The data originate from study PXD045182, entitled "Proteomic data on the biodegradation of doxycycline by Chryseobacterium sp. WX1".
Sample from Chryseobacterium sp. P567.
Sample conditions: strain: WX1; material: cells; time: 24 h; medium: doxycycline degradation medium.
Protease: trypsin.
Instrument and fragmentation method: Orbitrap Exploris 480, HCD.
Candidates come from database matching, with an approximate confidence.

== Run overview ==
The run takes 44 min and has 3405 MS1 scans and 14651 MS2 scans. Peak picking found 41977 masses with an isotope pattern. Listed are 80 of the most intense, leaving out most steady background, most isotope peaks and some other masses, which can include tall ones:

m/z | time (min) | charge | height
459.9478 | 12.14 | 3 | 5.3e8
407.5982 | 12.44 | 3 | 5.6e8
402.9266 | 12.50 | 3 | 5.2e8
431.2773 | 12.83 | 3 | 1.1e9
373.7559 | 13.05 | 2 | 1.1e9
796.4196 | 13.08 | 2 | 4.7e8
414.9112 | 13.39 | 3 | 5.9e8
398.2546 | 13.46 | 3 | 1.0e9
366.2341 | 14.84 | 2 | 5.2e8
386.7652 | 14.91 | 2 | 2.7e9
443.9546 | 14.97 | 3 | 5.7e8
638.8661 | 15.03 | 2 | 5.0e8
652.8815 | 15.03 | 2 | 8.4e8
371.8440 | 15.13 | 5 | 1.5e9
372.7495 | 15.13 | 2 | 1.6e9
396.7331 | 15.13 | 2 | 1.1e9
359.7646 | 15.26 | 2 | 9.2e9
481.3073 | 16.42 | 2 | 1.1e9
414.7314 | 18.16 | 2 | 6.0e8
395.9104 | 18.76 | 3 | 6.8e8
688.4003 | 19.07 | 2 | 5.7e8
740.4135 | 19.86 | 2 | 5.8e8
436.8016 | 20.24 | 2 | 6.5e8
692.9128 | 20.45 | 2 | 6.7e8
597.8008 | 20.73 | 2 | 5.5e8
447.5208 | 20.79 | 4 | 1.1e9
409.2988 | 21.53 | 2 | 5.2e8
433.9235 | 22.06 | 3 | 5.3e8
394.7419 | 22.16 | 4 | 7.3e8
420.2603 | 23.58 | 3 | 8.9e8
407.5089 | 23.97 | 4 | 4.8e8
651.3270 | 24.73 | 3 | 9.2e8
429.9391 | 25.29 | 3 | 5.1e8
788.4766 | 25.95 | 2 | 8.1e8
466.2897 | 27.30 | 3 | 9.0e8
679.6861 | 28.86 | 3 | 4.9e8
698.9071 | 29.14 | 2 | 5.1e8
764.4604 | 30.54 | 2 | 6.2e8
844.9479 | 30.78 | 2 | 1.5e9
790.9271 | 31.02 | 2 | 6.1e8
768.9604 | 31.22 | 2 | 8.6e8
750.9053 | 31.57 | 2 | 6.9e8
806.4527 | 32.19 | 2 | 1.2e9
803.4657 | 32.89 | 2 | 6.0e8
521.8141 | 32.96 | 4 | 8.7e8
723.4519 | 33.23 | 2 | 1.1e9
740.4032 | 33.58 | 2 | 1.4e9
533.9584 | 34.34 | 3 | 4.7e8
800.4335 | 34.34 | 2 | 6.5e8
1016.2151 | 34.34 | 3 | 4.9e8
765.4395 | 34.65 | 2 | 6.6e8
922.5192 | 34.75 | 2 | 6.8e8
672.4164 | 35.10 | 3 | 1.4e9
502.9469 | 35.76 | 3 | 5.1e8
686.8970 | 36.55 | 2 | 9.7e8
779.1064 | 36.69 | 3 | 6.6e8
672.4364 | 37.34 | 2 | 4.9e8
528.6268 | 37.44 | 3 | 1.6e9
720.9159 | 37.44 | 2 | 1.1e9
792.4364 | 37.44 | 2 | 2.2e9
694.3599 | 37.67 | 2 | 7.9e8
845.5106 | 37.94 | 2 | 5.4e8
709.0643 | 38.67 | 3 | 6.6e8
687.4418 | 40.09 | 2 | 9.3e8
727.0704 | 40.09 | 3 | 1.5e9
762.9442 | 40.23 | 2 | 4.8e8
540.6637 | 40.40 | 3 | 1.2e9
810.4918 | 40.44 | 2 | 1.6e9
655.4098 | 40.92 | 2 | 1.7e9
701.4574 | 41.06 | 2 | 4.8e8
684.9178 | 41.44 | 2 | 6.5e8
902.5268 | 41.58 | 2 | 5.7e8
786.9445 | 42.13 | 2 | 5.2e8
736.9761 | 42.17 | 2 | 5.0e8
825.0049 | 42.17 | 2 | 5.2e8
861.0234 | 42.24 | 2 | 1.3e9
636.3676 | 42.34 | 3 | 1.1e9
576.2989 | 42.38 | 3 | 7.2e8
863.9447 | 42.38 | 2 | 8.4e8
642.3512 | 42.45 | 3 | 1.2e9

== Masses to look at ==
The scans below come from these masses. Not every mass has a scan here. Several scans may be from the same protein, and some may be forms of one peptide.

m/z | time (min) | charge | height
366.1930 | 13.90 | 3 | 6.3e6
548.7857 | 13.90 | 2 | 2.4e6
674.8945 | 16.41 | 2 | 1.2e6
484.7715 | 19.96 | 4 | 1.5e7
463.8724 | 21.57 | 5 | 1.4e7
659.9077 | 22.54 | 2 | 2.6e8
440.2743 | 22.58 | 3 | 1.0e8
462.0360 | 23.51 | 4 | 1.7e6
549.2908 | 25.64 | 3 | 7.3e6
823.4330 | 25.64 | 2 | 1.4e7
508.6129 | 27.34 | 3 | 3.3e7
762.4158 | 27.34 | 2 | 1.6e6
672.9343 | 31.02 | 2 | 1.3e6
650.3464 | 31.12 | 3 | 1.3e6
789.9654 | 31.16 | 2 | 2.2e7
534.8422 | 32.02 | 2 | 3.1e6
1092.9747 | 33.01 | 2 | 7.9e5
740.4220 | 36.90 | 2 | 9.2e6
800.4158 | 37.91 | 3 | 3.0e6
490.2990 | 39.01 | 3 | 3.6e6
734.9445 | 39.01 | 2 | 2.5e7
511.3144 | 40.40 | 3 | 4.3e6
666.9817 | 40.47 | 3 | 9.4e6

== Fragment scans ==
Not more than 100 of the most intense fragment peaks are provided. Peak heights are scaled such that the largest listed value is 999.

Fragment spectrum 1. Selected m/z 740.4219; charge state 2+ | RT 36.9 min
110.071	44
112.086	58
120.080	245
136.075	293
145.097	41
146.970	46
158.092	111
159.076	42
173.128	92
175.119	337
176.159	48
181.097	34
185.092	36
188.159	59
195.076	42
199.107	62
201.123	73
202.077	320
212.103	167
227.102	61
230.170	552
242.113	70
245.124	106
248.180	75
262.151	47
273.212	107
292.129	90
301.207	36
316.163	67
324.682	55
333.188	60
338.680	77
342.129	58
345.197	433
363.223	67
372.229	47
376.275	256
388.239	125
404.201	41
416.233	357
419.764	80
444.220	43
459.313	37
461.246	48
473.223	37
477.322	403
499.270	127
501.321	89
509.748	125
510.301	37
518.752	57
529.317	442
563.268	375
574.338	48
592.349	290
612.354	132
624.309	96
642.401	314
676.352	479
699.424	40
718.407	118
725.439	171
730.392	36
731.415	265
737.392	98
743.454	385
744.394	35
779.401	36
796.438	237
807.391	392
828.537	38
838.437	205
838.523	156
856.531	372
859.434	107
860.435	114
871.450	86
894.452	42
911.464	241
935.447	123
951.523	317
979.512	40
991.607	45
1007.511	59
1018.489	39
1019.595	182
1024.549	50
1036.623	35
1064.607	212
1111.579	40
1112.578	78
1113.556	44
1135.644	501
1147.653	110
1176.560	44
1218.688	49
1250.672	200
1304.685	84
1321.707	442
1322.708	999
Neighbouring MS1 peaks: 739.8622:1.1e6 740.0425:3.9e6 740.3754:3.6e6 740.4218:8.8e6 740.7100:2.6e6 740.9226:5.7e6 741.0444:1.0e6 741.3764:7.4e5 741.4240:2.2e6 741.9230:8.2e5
Peak annotations: 112.086 R-NH3 immonium; 136.075 Y immonium; 158.092 y1-NH3; 175.119 y1; 230.170 tag ion; 245.124 y2-NH3; 262.151 y2; 316.163 y3-NH3; 333.188 y3; 345.197 b1; 388.239 a2; 416.233 b2; 444.220 y4-NH3; 461.246 y4; 501.321 a3; 529.317 b3; 624.309 y5; 642.401 b4; 725.439 b5-H2O; 731.415 prec-H2O++; 737.392 y6; 743.454 b5; 828.537 a6; 838.437 y7; 838.523 b6-H2O; 856.531 b6; 951.523 y8; 991.607 a7; 1019.595 b7; 1064.607 y9; 1135.644 y10; 1147.653 b8; 1218.688 b9
Match: (tmt)-DALLTLYQASR
Match confidence: 0.99
Other candidates: n/a

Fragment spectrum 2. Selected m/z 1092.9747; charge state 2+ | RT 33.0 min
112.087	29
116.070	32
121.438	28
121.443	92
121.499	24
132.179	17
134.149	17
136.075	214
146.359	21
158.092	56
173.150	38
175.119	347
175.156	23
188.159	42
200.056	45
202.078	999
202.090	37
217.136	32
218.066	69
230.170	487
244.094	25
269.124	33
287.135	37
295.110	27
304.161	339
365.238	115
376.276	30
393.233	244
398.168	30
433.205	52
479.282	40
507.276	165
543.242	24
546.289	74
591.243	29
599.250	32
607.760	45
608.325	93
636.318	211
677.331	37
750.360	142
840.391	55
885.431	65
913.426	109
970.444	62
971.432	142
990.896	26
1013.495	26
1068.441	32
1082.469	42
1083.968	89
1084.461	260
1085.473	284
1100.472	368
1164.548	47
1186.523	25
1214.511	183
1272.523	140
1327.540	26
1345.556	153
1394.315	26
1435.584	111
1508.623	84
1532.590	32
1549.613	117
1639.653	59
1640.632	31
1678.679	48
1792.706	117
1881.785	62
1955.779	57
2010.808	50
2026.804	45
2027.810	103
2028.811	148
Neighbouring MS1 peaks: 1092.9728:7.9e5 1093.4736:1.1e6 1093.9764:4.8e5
Peak annotations: 112.087 R-NH3 immonium; 136.075 Y immonium; 158.092 y1-NH3; 175.119 y1; 230.170 tag ion; 244.094 NE internal; 287.135 y2-NH3; 295.110 MY internal; 304.161 y2; 365.238 a1; 393.233 b1; 433.205 y3; 479.282 a2; 507.276 b2; 546.289 y4; 599.250 y9-H2O++; 608.325 a3; 636.318 b3; 677.331 y5; 750.360 b4; 840.391 y6; 885.431 a5; 913.426 b5; 970.444 b6; 971.432 y7; 1068.441 b7-NH3; 1082.469 y8-H2O; 1083.968 prec-H2O++; 1084.461 prec-NH3++; 1085.473 b7; 1100.472 y8; 1186.523 a8; 1214.511 b8; 1272.523 y10; 1327.540 b9-H2O; 1345.556 b9; 1435.584 y11; 1508.623 b10; 1532.590 y12-NH3; 1639.653 b11; 1678.679 y13; 1792.706 y14; 1881.785 b13
Match: (tmt)-YNENYGDEMYMIEER
Match confidence: 0.99
Other candidates: n/a

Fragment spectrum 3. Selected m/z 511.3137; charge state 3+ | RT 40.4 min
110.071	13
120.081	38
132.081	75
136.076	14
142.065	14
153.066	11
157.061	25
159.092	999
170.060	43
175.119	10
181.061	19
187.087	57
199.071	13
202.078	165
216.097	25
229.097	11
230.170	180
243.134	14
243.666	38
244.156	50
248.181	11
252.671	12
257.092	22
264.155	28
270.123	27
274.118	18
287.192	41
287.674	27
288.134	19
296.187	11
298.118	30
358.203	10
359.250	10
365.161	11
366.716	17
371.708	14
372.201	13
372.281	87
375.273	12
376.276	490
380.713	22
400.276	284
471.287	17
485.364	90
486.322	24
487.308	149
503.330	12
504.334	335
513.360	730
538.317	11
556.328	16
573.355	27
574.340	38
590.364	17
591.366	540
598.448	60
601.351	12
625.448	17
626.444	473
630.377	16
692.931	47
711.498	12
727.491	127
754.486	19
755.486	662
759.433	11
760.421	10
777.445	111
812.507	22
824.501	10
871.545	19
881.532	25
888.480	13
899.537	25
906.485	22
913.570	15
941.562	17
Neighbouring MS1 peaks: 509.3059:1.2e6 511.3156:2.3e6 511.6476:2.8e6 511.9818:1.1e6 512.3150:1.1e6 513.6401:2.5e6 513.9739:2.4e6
Peak annotations: 159.092 W immonium; 216.097 SQ internal; 230.170 tag ion; 243.134 LE internal; 244.156 y2-NH3++; 252.671 y2++; 274.118 WS internal; 287.192 b1; 287.674 y3-NH3++; 296.187 y3++; 359.250 y1-NH3; 372.281 a2; 376.276 y1; 380.713 y4-NH3++; 400.276 b2; 485.364 a3; 486.322 y2-H2O; 487.308 y2-NH3; 504.334 y2; 513.360 b3; 573.355 y3-H2O; 574.340 y3-NH3; 591.366 y3; 598.448 a4; 626.444 b4; 727.491 a5; 755.486 b5; 759.433 y4-H2O; 760.421 y4-NH3; 777.445 y4; 888.480 y5-H2O; 906.485 y5; 913.570 a6; 941.562 b6
Match: (tmt)-GLLLEWSQK(tmt)
Match confidence: 0.99
Other candidates: n/a

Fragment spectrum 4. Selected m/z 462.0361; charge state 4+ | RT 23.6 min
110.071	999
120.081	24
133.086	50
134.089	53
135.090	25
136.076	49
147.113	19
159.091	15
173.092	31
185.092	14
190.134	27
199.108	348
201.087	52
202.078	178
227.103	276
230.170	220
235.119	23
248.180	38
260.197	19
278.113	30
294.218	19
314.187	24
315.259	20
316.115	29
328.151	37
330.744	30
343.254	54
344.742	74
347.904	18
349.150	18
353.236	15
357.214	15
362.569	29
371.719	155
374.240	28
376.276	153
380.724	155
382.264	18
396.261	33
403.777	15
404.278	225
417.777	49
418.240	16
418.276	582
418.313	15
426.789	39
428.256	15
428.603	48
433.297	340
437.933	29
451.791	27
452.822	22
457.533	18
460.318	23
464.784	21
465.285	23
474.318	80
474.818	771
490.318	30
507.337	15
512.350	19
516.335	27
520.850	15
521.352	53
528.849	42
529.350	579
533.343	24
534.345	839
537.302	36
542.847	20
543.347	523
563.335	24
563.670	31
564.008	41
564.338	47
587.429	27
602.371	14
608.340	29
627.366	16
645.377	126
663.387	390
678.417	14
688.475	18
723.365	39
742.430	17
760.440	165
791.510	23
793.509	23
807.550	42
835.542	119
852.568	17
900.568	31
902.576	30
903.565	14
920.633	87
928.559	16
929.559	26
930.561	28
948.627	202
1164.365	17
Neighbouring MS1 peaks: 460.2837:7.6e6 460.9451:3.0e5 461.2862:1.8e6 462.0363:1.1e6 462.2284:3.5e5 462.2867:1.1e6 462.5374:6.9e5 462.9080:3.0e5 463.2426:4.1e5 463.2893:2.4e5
Peak annotations: 110.071 H immonium; 120.081 F immonium; 199.108 PE-CO internal; 227.103 PE internal; 230.170 tag ion; 235.119 HP internal; 294.218 b1++; 328.151 PET internal; 344.742 b2++; 362.569 b5+++; 371.719 y5-H2O++; 376.276 y1; 380.724 y5++; 418.276 b3++; 433.297 y2; 437.933 b7+++; 457.533 prec-H2O++++; 474.818 b4++; 516.335 y3-H2O; 534.345 y3; 543.347 b5++; 587.429 b1; 645.377 y4-H2O; 663.387 y4; 688.475 b2; 742.430 y5-H2O; 760.440 y5; 807.550 a3; 835.542 b3; 920.633 a4; 948.627 b4
Match: (tmt)-K(tmt)TFLHPETGK(tmt)
Match confidence: 0.99
Other candidates: n/a

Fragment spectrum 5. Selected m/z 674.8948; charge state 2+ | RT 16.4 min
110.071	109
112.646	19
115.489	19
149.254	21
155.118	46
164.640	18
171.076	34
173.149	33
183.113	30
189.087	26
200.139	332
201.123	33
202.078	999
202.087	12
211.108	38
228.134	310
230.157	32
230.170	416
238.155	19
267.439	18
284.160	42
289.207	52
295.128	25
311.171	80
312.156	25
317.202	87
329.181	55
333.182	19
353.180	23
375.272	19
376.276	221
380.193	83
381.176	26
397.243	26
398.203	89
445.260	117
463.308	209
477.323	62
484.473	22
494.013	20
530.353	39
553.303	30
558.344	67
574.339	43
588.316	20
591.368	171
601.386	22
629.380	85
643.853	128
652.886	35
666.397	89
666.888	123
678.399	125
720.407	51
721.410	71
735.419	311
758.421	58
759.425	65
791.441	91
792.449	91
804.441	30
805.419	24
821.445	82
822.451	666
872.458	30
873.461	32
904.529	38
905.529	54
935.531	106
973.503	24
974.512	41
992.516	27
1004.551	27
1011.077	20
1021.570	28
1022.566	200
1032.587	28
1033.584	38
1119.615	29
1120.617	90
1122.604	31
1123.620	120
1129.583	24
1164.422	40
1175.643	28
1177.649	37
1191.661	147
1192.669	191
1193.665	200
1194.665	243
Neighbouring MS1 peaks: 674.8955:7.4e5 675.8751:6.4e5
Peak annotations: 230.170 tag ion; 289.207 a1; 317.202 b1; 376.276 y1; 445.260 b2; 477.323 y2; 530.353 a3; 558.344 b3; 574.339 y3-NH3; 591.368 y3; 601.386 a4; 629.380 b4; 720.407 y4; 758.421 b5; 791.441 y5; 792.449 y5 13C; 872.458 b6; 873.461 b6 13C; 904.529 y6; 1032.587 y7
Match: (tmt)-SQLAENTK(tmt)
Match confidence: 0.99
Other candidates: n/a

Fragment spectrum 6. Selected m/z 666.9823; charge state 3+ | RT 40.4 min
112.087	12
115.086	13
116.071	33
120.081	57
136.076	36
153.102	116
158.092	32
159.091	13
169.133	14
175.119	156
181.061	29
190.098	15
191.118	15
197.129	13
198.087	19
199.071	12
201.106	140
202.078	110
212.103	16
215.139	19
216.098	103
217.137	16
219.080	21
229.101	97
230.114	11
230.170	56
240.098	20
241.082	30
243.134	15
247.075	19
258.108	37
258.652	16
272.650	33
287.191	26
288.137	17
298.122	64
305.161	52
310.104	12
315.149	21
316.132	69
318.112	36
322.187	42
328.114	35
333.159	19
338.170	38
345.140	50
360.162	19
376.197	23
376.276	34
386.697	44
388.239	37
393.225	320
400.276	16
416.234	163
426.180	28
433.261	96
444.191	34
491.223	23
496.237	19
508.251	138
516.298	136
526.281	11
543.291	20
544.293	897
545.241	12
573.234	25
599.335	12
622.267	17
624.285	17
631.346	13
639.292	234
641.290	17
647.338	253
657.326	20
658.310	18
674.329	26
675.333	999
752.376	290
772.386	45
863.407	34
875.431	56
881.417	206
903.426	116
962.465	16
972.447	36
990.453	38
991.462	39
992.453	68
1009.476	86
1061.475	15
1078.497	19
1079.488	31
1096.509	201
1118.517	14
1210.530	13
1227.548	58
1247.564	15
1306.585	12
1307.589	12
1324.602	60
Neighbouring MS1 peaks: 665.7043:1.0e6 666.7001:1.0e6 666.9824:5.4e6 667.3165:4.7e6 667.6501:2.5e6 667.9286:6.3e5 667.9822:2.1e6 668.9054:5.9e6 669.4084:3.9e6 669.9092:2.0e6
Peak annotations: 112.087 R-NH3 immonium; 120.081 F immonium; 158.092 y1-NH3; 175.119 y1; 198.087 SQ-H2O internal; 201.106 MP-CO internal; 215.139 EL-CO internal; 216.098 SQ internal; 219.080 MS internal; 229.101 MP internal; 230.114 EQ-CO internal; 230.170 tag ion; 240.098 EQ-H2O internal; 243.134 EL internal; 247.075 MD internal; 258.108 EQ internal; 287.191 b1; 298.122 PMS-H2O internal; 305.161 y2-NH3; 316.132 PMS internal; 318.112 MDA internal; 322.187 y2; 345.140 SQE internal; 360.162 LMD internal; 376.197 y3-NH3; 388.239 a2; 393.225 y3; 416.234 b2; 444.191 PMSQ internal; 491.223 y4-NH3; 496.237 y8-H2O++; 508.251 y4; 516.298 a3; 526.281 b3-H2O; 544.293 b3; 573.234 PMSQE internal; 622.267 y5-NH3; 639.292 y5; 647.338 a4; 657.326 b4-H2O; 658.310 b4-NH3; 675.333 b4; 752.376 y6; 772.386 b5; 863.407 y7-H2O; 875.431 a6; 881.417 y7; 903.426 b6; 962.465 a7; 972.447 b7-H2O; 990.453 b7; 991.462 y8-H2O; 992.453 y8-NH3; 1009.476 y8; 1078.497 y9-H2O; 1079.488 y9-NH3; 1096.509 y9; 1118.517 b8; 1210.530 y10-NH3; 1227.548 y10; 1247.564 b9; 1306.585 y11-H2O; 1307.589 y11-H2O 13C; 1324.602 y11
Match: (tmt)-GEQMPMSQELMDAFR
Match confidence: 0.99
Other candidates: n/a

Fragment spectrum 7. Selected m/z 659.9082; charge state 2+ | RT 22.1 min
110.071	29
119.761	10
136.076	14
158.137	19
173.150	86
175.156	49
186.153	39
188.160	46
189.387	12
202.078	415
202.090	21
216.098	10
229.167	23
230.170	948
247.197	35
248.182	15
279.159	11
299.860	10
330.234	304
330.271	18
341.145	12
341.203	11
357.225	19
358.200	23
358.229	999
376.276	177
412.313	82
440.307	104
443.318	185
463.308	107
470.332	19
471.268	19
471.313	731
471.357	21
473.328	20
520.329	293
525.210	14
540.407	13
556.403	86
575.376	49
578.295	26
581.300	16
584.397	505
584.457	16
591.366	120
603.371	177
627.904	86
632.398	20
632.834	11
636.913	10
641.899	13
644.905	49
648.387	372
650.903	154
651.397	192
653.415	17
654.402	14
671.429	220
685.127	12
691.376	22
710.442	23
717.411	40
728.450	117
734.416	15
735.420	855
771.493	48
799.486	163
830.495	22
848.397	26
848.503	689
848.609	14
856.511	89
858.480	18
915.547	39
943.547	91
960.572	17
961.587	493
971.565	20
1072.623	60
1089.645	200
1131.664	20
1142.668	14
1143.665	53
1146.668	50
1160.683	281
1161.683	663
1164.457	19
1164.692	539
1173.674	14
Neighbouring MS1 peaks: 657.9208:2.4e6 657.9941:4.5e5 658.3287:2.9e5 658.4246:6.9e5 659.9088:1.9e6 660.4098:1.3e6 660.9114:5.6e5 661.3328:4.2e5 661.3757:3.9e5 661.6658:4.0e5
Peak annotations: 216.098 SGA internal; 230.170 tag ion; 330.234 a1; 358.229 b1; 376.276 y1; 443.318 a2; 463.308 y2; 471.313 b2; 520.329 y3; 556.403 a3; 584.397 b3; 591.366 y4; 648.387 y5; 650.903 prec-H2O++; 651.397 prec-NH3++; 653.415 b4-H2O; 654.402 b4-NH3; 671.429 b4; 710.442 b5-H2O; 717.411 y6-H2O; 728.450 b5; 735.420 y6; 771.493 a6; 799.486 b6; 830.495 y7-H2O; 848.503 y7; 856.511 b7; 915.547 a8; 943.547 b8; 961.587 y8
Match: (tmt)-QIISGAGSK(tmt)
Match confidence: 0.99
Other candidates: n/a

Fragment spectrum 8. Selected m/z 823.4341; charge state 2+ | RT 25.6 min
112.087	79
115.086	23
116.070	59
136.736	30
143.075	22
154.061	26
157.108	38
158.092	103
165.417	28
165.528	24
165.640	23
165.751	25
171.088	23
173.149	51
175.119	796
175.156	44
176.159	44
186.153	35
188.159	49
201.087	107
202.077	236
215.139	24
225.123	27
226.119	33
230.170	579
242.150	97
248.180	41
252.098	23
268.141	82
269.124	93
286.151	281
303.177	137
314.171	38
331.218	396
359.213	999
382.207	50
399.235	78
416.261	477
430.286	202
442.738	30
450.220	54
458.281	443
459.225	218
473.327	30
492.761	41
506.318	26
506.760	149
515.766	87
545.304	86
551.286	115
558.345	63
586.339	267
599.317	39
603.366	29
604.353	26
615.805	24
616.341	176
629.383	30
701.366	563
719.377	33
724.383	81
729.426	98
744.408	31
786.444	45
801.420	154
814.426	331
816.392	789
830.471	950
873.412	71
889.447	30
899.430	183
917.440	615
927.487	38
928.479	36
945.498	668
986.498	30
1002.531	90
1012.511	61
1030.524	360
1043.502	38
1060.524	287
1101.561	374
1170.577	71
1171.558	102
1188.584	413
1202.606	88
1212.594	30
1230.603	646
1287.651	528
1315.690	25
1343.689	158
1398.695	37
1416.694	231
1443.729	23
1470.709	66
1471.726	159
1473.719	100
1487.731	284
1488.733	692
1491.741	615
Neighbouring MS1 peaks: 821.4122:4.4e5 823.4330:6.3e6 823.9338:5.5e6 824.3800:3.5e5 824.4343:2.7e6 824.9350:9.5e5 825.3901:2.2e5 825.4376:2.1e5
Peak annotations: 112.087 R-NH3 immonium; 157.108 y1-H2O; 158.092 y1-NH3; 175.119 y1; 201.087 AE internal; 215.139 TI internal; 230.170 tag ion; 242.150 IQ internal; 286.151 y2-NH3; 303.177 y2; 314.171 IAE internal; 331.218 a1; 359.213 b1; 399.235 y3-NH3; 416.261 y3; 430.286 a2; 458.281 b2; 545.304 y4; 558.345 a3; 586.339 b3; 599.317 y5-NH3; 616.341 y5; 701.366 b4; 729.426 y6; 814.426 prec-H2O++; 816.392 b5; 830.471 y7; 889.447 a6; 899.430 b6-H2O; 917.440 b6; 927.487 y8-H2O; 928.479 y8-NH3; 945.498 y8; 1002.531 a7; 1012.511 b7-H2O; 1030.524 b7; 1043.502 y9-NH3; 1060.524 y9; 1101.561 b8; 1170.577 y10-H2O; 1171.558 y10-NH3; 1188.584 y10; 1202.606 a9; 1212.594 b9-H2O; 1230.603 b9; 1287.651 y11; 1315.690 a10; 1343.689 b10
Match: (tmt)-EVQDDTIAEIQR
Match confidence: 0.99
Other candidates: n/a

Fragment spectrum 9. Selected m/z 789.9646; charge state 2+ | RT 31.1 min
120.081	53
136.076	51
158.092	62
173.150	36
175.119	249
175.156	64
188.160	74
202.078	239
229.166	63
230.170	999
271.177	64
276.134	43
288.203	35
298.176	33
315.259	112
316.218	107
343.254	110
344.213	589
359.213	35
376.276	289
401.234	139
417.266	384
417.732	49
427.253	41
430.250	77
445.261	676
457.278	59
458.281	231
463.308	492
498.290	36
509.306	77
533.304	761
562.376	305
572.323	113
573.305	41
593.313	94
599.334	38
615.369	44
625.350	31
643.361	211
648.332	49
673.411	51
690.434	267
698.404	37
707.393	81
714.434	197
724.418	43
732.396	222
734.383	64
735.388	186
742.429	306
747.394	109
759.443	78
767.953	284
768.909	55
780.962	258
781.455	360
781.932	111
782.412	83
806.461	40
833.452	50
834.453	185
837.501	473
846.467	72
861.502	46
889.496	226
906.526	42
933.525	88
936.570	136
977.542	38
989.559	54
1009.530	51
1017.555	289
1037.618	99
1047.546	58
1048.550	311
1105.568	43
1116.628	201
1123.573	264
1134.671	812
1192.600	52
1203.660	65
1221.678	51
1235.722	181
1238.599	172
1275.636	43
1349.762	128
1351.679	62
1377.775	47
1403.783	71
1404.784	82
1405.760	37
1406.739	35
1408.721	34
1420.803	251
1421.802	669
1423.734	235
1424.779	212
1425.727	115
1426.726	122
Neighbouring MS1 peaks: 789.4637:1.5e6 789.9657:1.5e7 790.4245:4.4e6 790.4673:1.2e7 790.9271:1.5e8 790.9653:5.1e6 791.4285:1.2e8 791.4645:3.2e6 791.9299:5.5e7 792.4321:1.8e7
Peak annotations: 120.081 F immonium; 230.170 tag ion; 276.134 FQ internal; 298.176 PTV internal; 316.218 a1; 344.213 b1; 376.276 y1; 417.266 a2; 427.253 b2-H2O; 445.261 b2; 463.308 y2; 562.376 y3; 573.305 PTVFQ internal; 615.369 a4; 625.350 b4-H2O; 643.361 b4; 673.411 y4-NH3; 690.434 y4; 714.434 a5; 724.418 b5-H2O; 742.429 b5; 780.962 prec-H2O++; 781.455 prec-NH3++; 837.501 y5; 861.502 a6; 889.496 b6; 936.570 y6; 989.559 a7; 1017.555 b7; 1037.618 y7; 1116.628 b8; 1134.671 y8; 1203.660 b9; 1235.722 y9
Match: (tmt)-NTPTVFQVSK(tmt)
Match confidence: 0.99
Other candidates: n/a

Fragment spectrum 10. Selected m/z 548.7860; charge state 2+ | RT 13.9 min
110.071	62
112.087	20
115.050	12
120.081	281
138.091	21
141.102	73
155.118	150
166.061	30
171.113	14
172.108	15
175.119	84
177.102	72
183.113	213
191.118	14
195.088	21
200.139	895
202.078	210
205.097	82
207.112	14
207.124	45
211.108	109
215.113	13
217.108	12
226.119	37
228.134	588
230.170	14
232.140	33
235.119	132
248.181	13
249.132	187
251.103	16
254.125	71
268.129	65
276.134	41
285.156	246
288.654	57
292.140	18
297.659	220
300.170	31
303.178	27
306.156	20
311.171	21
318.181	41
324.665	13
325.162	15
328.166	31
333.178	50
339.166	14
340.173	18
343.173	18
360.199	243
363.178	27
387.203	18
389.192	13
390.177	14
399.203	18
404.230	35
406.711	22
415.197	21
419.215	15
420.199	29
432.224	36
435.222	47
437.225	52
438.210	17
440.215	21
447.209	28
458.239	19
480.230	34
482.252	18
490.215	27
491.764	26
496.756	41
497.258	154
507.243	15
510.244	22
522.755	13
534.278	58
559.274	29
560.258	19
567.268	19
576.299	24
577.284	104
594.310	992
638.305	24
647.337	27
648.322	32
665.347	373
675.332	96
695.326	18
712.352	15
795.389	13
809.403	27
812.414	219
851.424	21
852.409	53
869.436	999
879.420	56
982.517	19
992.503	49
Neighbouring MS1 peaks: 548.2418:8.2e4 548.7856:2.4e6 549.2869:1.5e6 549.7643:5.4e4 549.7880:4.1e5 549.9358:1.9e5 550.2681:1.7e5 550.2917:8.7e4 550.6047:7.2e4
Peak annotations: 110.071 H immonium; 112.087 R-NH3 immonium; 120.081 F immonium; 171.113 LG internal; 175.119 y1; 177.102 GF-CO internal; 195.088 HG internal; 200.139 a2; 205.097 GF internal; 207.124 PH-CO internal; 211.108 b2-NH3; 215.113 y2-NH3; 228.134 b2; 232.140 y2; 235.119 PH internal; 249.132 y5++; 268.129 b3-NH3; 276.134 GFA internal; 285.156 b3; 292.140 PHG internal; 297.659 y6++; 303.178 y3; 306.156 APH internal; 318.181 LGF internal; 324.665 y7-NH3++; 333.178 y7++; 343.173 y4-NH3; 360.199 y4; 363.178 APHG internal; 389.192 b8-NH3++; 404.230 a4; 406.711 y8++; 415.197 b4-NH3; 420.199 PHGAG internal; 432.224 b4; 435.222 y9++; 480.230 y5-NH3; 491.764 y10++; 497.258 y5; 577.284 y6-NH3; 594.310 y6; 648.322 y7-NH3; 665.347 y7; 795.389 y8-NH3; 812.414 y8; 852.409 y9-NH3; 869.436 y9; 982.517 y10
Match: NLGFAPHGAGR
Match confidence: 0.99
Other candidates: n/a

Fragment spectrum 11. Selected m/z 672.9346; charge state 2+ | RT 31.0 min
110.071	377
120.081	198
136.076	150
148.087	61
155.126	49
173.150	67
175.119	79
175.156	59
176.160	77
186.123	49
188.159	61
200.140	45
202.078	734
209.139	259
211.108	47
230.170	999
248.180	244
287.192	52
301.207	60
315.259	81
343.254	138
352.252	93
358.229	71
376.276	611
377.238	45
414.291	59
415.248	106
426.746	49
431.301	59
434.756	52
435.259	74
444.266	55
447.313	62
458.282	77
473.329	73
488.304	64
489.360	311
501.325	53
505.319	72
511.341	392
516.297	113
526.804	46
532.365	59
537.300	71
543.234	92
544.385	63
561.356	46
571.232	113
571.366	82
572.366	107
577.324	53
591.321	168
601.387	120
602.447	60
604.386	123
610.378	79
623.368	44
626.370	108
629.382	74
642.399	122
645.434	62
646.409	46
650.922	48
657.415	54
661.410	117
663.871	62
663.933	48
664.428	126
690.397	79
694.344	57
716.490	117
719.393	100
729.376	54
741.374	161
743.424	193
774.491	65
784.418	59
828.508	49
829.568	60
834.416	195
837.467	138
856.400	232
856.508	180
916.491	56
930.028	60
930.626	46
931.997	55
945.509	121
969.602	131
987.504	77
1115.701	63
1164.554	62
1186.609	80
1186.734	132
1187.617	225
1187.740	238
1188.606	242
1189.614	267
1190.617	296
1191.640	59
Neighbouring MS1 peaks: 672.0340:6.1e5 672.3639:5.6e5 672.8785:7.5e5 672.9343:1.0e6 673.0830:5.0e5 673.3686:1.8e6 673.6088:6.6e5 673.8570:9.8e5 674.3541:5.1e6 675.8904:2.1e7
Peak annotations: 230.170 tag ion; 287.192 b1; 376.276 y1; 415.248 b2; 488.304 a3; 489.360 y2; 516.297 b3; 601.387 a4; 602.447 y3; 629.382 b4; 663.933 prec-H2O++; 664.428 prec-NH3++; 716.490 y4; 743.424 b5; 828.508 a6; 829.568 y5; 856.508 b6; 930.626 y6; 969.602 b7
Match: (tmt)-GQTLNIIK(tmt)
Match confidence: 0.75
Other candidates: (tmt)-AGSALNLIK(tmt) [0.15]

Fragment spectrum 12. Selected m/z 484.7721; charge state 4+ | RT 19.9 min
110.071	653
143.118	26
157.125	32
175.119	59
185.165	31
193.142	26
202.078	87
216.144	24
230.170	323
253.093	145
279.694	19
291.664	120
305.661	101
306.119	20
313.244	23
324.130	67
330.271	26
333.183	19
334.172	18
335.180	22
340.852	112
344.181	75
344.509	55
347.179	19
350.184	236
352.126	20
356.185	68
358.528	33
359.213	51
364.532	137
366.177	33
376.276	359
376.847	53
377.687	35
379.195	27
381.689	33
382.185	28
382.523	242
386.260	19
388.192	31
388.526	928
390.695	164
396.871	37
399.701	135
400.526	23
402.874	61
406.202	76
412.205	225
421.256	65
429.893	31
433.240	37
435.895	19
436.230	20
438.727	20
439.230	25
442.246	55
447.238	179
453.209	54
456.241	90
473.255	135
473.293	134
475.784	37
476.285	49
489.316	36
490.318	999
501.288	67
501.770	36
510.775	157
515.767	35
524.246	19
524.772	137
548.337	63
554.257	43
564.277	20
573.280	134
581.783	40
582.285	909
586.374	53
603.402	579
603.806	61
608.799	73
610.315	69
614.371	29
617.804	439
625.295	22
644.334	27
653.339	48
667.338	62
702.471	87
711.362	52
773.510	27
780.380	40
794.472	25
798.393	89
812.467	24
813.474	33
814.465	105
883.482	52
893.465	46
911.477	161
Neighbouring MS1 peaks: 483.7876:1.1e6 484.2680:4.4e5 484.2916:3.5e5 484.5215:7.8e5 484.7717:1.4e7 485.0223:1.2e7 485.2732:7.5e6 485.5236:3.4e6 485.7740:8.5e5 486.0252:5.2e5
Peak annotations: 110.071 H immonium; 230.170 tag ion; 253.093 HD internal; 305.661 b3++; 324.130 HDA internal; 347.179 b4-H2O++; 350.184 b7+++; 356.185 b4++; 359.213 b1; 366.177 IHD internal; 376.276 y1; 388.526 b8+++; 390.695 b5-H2O++; 399.701 b5++; 412.205 b9+++; 439.230 HTSI internal; 447.238 b6-H2O++; 453.209 SIHD internal; 456.241 b6++; 473.255 b2; 473.293 y2-NH3; 490.318 y2; 515.767 b7-H2O++; 524.772 b7++; 573.280 b8-H2O++; 582.285 b8++; 586.374 y3-NH3; 603.402 y3; 608.799 b9-H2O++; 610.315 b3; 617.804 b9++; 667.338 b10++; 702.471 y4; 711.362 b4; 773.510 y5; 780.380 b5-H2O; 798.393 b5; 883.482 a6; 893.465 b6-H2O; 911.477 b6
Match: (tmt)-ENHTSIHDAVLNK(tmt)
Match confidence: 0.50
Other candidates: (tmt)-ENHTSLHDAVLNK(tmt) [0.50]

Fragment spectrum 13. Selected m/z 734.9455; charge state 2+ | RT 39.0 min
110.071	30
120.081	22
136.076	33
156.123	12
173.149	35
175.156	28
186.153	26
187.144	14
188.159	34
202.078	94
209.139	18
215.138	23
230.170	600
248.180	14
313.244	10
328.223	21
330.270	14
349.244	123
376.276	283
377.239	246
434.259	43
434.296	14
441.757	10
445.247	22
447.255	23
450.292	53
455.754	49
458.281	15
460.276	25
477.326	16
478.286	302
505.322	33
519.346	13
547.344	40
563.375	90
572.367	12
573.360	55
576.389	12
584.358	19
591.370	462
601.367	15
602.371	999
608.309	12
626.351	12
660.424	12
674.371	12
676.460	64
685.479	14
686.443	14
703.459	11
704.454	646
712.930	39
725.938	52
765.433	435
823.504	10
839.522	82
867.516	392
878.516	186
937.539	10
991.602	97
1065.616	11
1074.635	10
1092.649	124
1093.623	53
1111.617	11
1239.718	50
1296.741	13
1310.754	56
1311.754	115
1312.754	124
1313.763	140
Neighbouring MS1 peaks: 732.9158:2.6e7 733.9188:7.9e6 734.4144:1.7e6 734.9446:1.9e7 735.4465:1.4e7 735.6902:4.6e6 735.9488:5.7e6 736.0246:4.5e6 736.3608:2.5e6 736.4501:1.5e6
Peak annotations: 120.081 F immonium; 136.076 Y immonium; 187.144 TL-CO internal; 215.138 TL internal; 230.170 tag ion; 328.223 TLL internal; 349.244 a1; 376.276 y1; 377.239 b1; 450.292 a2; 460.276 b2-H2O; 478.286 b2; 505.322 y2; 563.375 a3; 573.360 b3-H2O; 584.358 y3-H2O; 591.370 b3; 602.371 y3; 676.460 a4; 686.443 b4-H2O; 704.454 b4; 725.938 prec-H2O++; 765.433 y4; 839.522 a5; 867.516 b5; 878.516 y5; 991.602 y6; 1074.635 y7-H2O; 1092.649 y7
Match: (tmt)-FTLLYPEK(tmt)
Match confidence: 0.99
Other candidates: n/a

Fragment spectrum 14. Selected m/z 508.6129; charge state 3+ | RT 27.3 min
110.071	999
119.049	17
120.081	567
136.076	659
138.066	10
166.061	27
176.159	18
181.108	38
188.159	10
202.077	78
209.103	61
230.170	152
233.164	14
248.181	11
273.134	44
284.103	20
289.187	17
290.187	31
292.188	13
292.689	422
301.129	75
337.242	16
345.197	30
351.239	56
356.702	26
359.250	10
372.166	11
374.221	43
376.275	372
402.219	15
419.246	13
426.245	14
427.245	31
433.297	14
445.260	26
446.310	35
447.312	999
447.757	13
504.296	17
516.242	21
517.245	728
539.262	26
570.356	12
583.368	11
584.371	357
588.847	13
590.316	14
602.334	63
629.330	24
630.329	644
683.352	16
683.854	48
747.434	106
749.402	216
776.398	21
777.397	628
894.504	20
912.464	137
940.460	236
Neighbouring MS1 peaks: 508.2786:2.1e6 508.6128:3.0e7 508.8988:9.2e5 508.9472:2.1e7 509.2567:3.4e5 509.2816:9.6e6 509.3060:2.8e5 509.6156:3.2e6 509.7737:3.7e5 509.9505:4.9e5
Peak annotations: 110.071 H immonium; 120.081 F immonium; 136.076 Y immonium; 181.108 HA-CO internal; 209.103 HA internal; 230.170 tag ion; 273.134 YH-CO internal; 292.689 y3++; 301.129 YH internal; 345.197 b1; 359.250 y1-NH3; 372.166 YHA internal; 374.221 y4++; 376.275 y1; 402.219 b2; 447.312 y2; 447.757 y5++; 504.296 y6++; 517.245 b3; 539.262 b7++; 584.371 y3; 590.316 y8++; 602.334 a4; 630.329 b4; 747.434 y4; 749.402 a5; 777.397 b5; 894.504 y5; 912.464 a6; 940.460 b6
Match: (tmt)-DGDLFYHAK(tmt)
Match confidence: 0.99
Other candidates: n/a

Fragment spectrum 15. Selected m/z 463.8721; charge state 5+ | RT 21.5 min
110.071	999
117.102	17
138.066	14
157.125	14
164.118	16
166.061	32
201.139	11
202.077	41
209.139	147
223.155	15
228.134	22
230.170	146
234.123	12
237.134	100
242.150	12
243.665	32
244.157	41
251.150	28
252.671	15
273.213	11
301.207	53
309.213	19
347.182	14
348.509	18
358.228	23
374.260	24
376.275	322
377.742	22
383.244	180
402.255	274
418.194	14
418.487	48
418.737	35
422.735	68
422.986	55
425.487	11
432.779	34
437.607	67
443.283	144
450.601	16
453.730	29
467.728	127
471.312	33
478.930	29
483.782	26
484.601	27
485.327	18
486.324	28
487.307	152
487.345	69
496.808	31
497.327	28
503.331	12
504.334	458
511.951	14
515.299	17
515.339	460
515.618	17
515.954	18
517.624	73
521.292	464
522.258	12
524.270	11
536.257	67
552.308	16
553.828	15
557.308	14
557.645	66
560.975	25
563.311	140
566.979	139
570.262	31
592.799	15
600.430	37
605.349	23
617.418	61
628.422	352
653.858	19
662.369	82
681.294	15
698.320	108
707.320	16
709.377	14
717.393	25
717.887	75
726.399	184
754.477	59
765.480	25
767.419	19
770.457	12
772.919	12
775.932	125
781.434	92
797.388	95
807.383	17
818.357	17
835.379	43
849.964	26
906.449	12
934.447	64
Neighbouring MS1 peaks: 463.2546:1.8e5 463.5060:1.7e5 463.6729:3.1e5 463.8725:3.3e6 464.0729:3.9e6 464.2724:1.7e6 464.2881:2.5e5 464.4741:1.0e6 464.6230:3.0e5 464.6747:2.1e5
Peak annotations: 110.071 H immonium; 209.139 HV-CO internal; 223.155 IH-CO internal; 228.134 VQ internal; 230.170 tag ion; 237.134 HV internal; 242.150 IQ internal; 244.157 y2-NH3++; 251.150 IH internal; 252.671 y2++; 273.213 a1; 301.207 b1; 309.213 y3++; 374.260 a2; 376.275 y1; 377.742 y4++; 383.244 b5++; 402.255 b2; 432.779 b6++; 450.601 b10+++; 483.782 y6++; 484.601 y10+++; 486.324 y2-H2O; 487.307 y2-NH3; 487.345 a3; 496.808 b7++; 497.327 b3-H2O; 504.334 y2; 515.339 b3; 517.624 y11+++; 521.292 b12+++; 553.828 b8++; 563.311 y12+++; 566.979 b13+++; 600.430 a4; 605.349 y8++; 617.418 y3; 628.422 b4; 653.858 y9-NH3++; 662.369 y9++; 717.393 y10-H2O++; 717.887 y10-NH3++; 726.399 y10++; 754.477 y4; 765.480 b5; 767.419 y11-NH3++; 772.919 b12-NH3++; 775.932 y11++; 781.434 b12++; 849.964 b13++
Match: (tmt)-ATLIHVQNSRPDHIQK(tmt)
Match confidence: 0.99
Other candidates: n/a

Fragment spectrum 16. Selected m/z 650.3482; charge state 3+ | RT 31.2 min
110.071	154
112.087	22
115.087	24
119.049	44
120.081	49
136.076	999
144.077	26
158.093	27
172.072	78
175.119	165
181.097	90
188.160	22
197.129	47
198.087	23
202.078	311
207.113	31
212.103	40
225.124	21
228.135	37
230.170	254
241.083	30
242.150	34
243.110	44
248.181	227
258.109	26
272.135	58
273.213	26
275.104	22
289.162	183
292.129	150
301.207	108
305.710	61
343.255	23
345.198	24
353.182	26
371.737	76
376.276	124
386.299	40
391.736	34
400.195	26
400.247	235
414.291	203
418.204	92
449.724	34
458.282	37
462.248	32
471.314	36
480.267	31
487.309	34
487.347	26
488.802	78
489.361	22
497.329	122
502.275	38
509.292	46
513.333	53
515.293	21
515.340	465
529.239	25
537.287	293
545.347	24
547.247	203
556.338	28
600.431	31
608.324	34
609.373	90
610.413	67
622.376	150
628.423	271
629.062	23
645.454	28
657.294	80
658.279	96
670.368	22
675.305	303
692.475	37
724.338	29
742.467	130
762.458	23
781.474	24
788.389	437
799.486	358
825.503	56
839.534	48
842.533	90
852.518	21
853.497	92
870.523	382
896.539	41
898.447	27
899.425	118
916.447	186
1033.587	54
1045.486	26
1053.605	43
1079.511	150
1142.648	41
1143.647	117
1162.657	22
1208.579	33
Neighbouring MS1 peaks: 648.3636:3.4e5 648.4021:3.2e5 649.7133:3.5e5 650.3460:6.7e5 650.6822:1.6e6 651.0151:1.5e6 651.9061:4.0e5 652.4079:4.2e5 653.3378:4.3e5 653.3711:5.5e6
Peak annotations: 112.087 R-NH3 immonium; 136.076 Y immonium; 144.077 NG-CO internal; 158.093 y1-NH3; 172.072 NG internal; 175.119 y1; 228.135 IN internal; 230.170 tag ion; 242.150 QL internal; 243.110 NGA internal; 258.109 QE internal; 272.135 y2-NH3; 273.213 a1; 289.162 y2; 292.129 YQ internal; 301.207 b1; 386.299 a2; 400.195 y3-H2O; 414.291 b2; 418.204 y3; 449.724 y7-H2O++; 487.347 a3; 497.329 b3-H2O; 515.340 b3; 529.239 y4-H2O; 547.247 y4; 600.431 a4; 610.413 b4-H2O; 628.423 b4; 657.294 y5-H2O; 658.279 y5-NH3; 675.305 y5; 742.467 b5; 781.474 b6-H2O; 788.389 y6; 799.486 b6; 842.533 a7; 852.518 b7-H2O; 853.497 b7-NH3; 870.523 b7; 899.425 y7-NH3; 916.447 y7; 1033.587 b8; 1079.511 y8
Match: (tmt)-AITINGAYQLQEENR
Match confidence: 0.99
Other candidates: n/a

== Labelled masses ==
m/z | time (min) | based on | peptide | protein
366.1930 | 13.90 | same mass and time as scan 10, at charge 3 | NLGFAPHGAGR | 3'-phosphate/5'-hydroxy nucleic acid ligase (A0A411DQJ7)
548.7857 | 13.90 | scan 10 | NLGFAPHGAGR | 3'-phosphate/5'-hydroxy nucleic acid ligase (A0A411DQJ7)
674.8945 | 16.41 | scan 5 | (tmt)-SQLAENTK(tmt) | Alpha/beta hydrolase (A0A411DLP1)
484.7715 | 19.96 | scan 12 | (tmt)-ENHTSIHDAVLNK(tmt) (I or L uncertain) | 3'-phosphate/5'-hydroxy nucleic acid ligase (A0A411DQJ7)
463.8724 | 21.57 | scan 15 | (tmt)-ATLIHVQNSRPDHIQK(tmt) | Amidohydrolase (A0AAD1DU10)
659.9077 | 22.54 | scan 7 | (tmt)-QIISGAGSK(tmt) | Metallophosphoesterase (A0A411DPF9)
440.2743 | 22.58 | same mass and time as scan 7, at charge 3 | (tmt)-QIISGAGSK(tmt) | Metallophosphoesterase (A0A411DPF9)
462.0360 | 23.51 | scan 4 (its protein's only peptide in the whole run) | (tmt)-K(tmt)TFLHPETGK(tmt) | a variant or close relative of nnrE (rests on one peptide)
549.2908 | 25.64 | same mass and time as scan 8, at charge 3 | (tmt)-EVQDDTIAEIQR | Metallophosphoesterase (A0A411DPF9)
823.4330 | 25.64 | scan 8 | (tmt)-EVQDDTIAEIQR | Metallophosphoesterase (A0A411DPF9)
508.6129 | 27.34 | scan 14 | (tmt)-DGDLFYHAK(tmt) | 3'-phosphate/5'-hydroxy nucleic acid ligase (A0A411DQJ7)
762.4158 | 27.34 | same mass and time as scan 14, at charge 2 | (tmt)-DGDLFYHAK(tmt) | 3'-phosphate/5'-hydroxy nucleic acid ligase (A0A411DQJ7)
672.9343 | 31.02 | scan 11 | (tmt)-GQTLNIIK(tmt) (uncertain) | Glycerol acyltransferase (A0A411DNV2), if the peptide is right
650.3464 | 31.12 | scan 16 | (tmt)-AITINGAYQLQEENR | Amidohydrolase (A0AAD1DU10)
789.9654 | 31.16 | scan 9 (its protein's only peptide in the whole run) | (tmt)-NTPTVFQVSK(tmt) | Uncharacterized protein (A0A411DP02) (rests on one peptide)
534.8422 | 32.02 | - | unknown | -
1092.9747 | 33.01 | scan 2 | (tmt)-YNENYGDEMYMIEER | Metallophosphoesterase (A0A411DPF9)
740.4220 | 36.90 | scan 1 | (tmt)-DALLTLYQASR | Glycerol acyltransferase (A0A411DNV2)
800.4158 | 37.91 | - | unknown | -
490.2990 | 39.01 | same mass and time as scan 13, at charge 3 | (tmt)-FTLLYPEK(tmt) | Alpha/beta hydrolase (A0A411DLP1)
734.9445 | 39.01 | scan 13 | (tmt)-FTLLYPEK(tmt) | Alpha/beta hydrolase (A0A411DLP1)
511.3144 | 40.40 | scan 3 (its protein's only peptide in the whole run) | (tmt)-GLLLEWSQK(tmt) | rnc (rests on one peptide)
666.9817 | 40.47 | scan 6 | (tmt)-GEQMPMSQELMDAFR | 3'-phosphate/5'-hydroxy nucleic acid ligase (A0A411DQJ7)

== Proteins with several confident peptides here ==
- Scans 2, 7 and 8: 3 peptides of Metallophosphoesterase (EU348_14125, A0A411DPF9, Chryseobacterium indologenes). These scans cover residues 324-332, 550-564 and 727-738 of its 1238 residues.
- Scans 5 and 13: 2 peptides of Alpha/beta hydrolase (EU348_08655, A0A411DLP1, Chryseobacterium indologenes). These scans cover residues 117-124 and 150-157 of its 330 residues.
- Scans 6, 10, 12 and 14: 4 peptides of 3'-phosphate/5'-hydroxy nucleic acid ligase (EU348_16235, A0A411DQJ7, Chryseobacterium indologenes). These scans cover residues 163-177, 280-292, 311-319 and 357-367 of its 460 residues.
- Scans 15 and 16: 2 peptides of Amidohydrolase (EG352_02010, A0AAD1DU10, Chryseobacterium indologenes). These scans cover residues 405-420 and 513-527 of its 573 residues.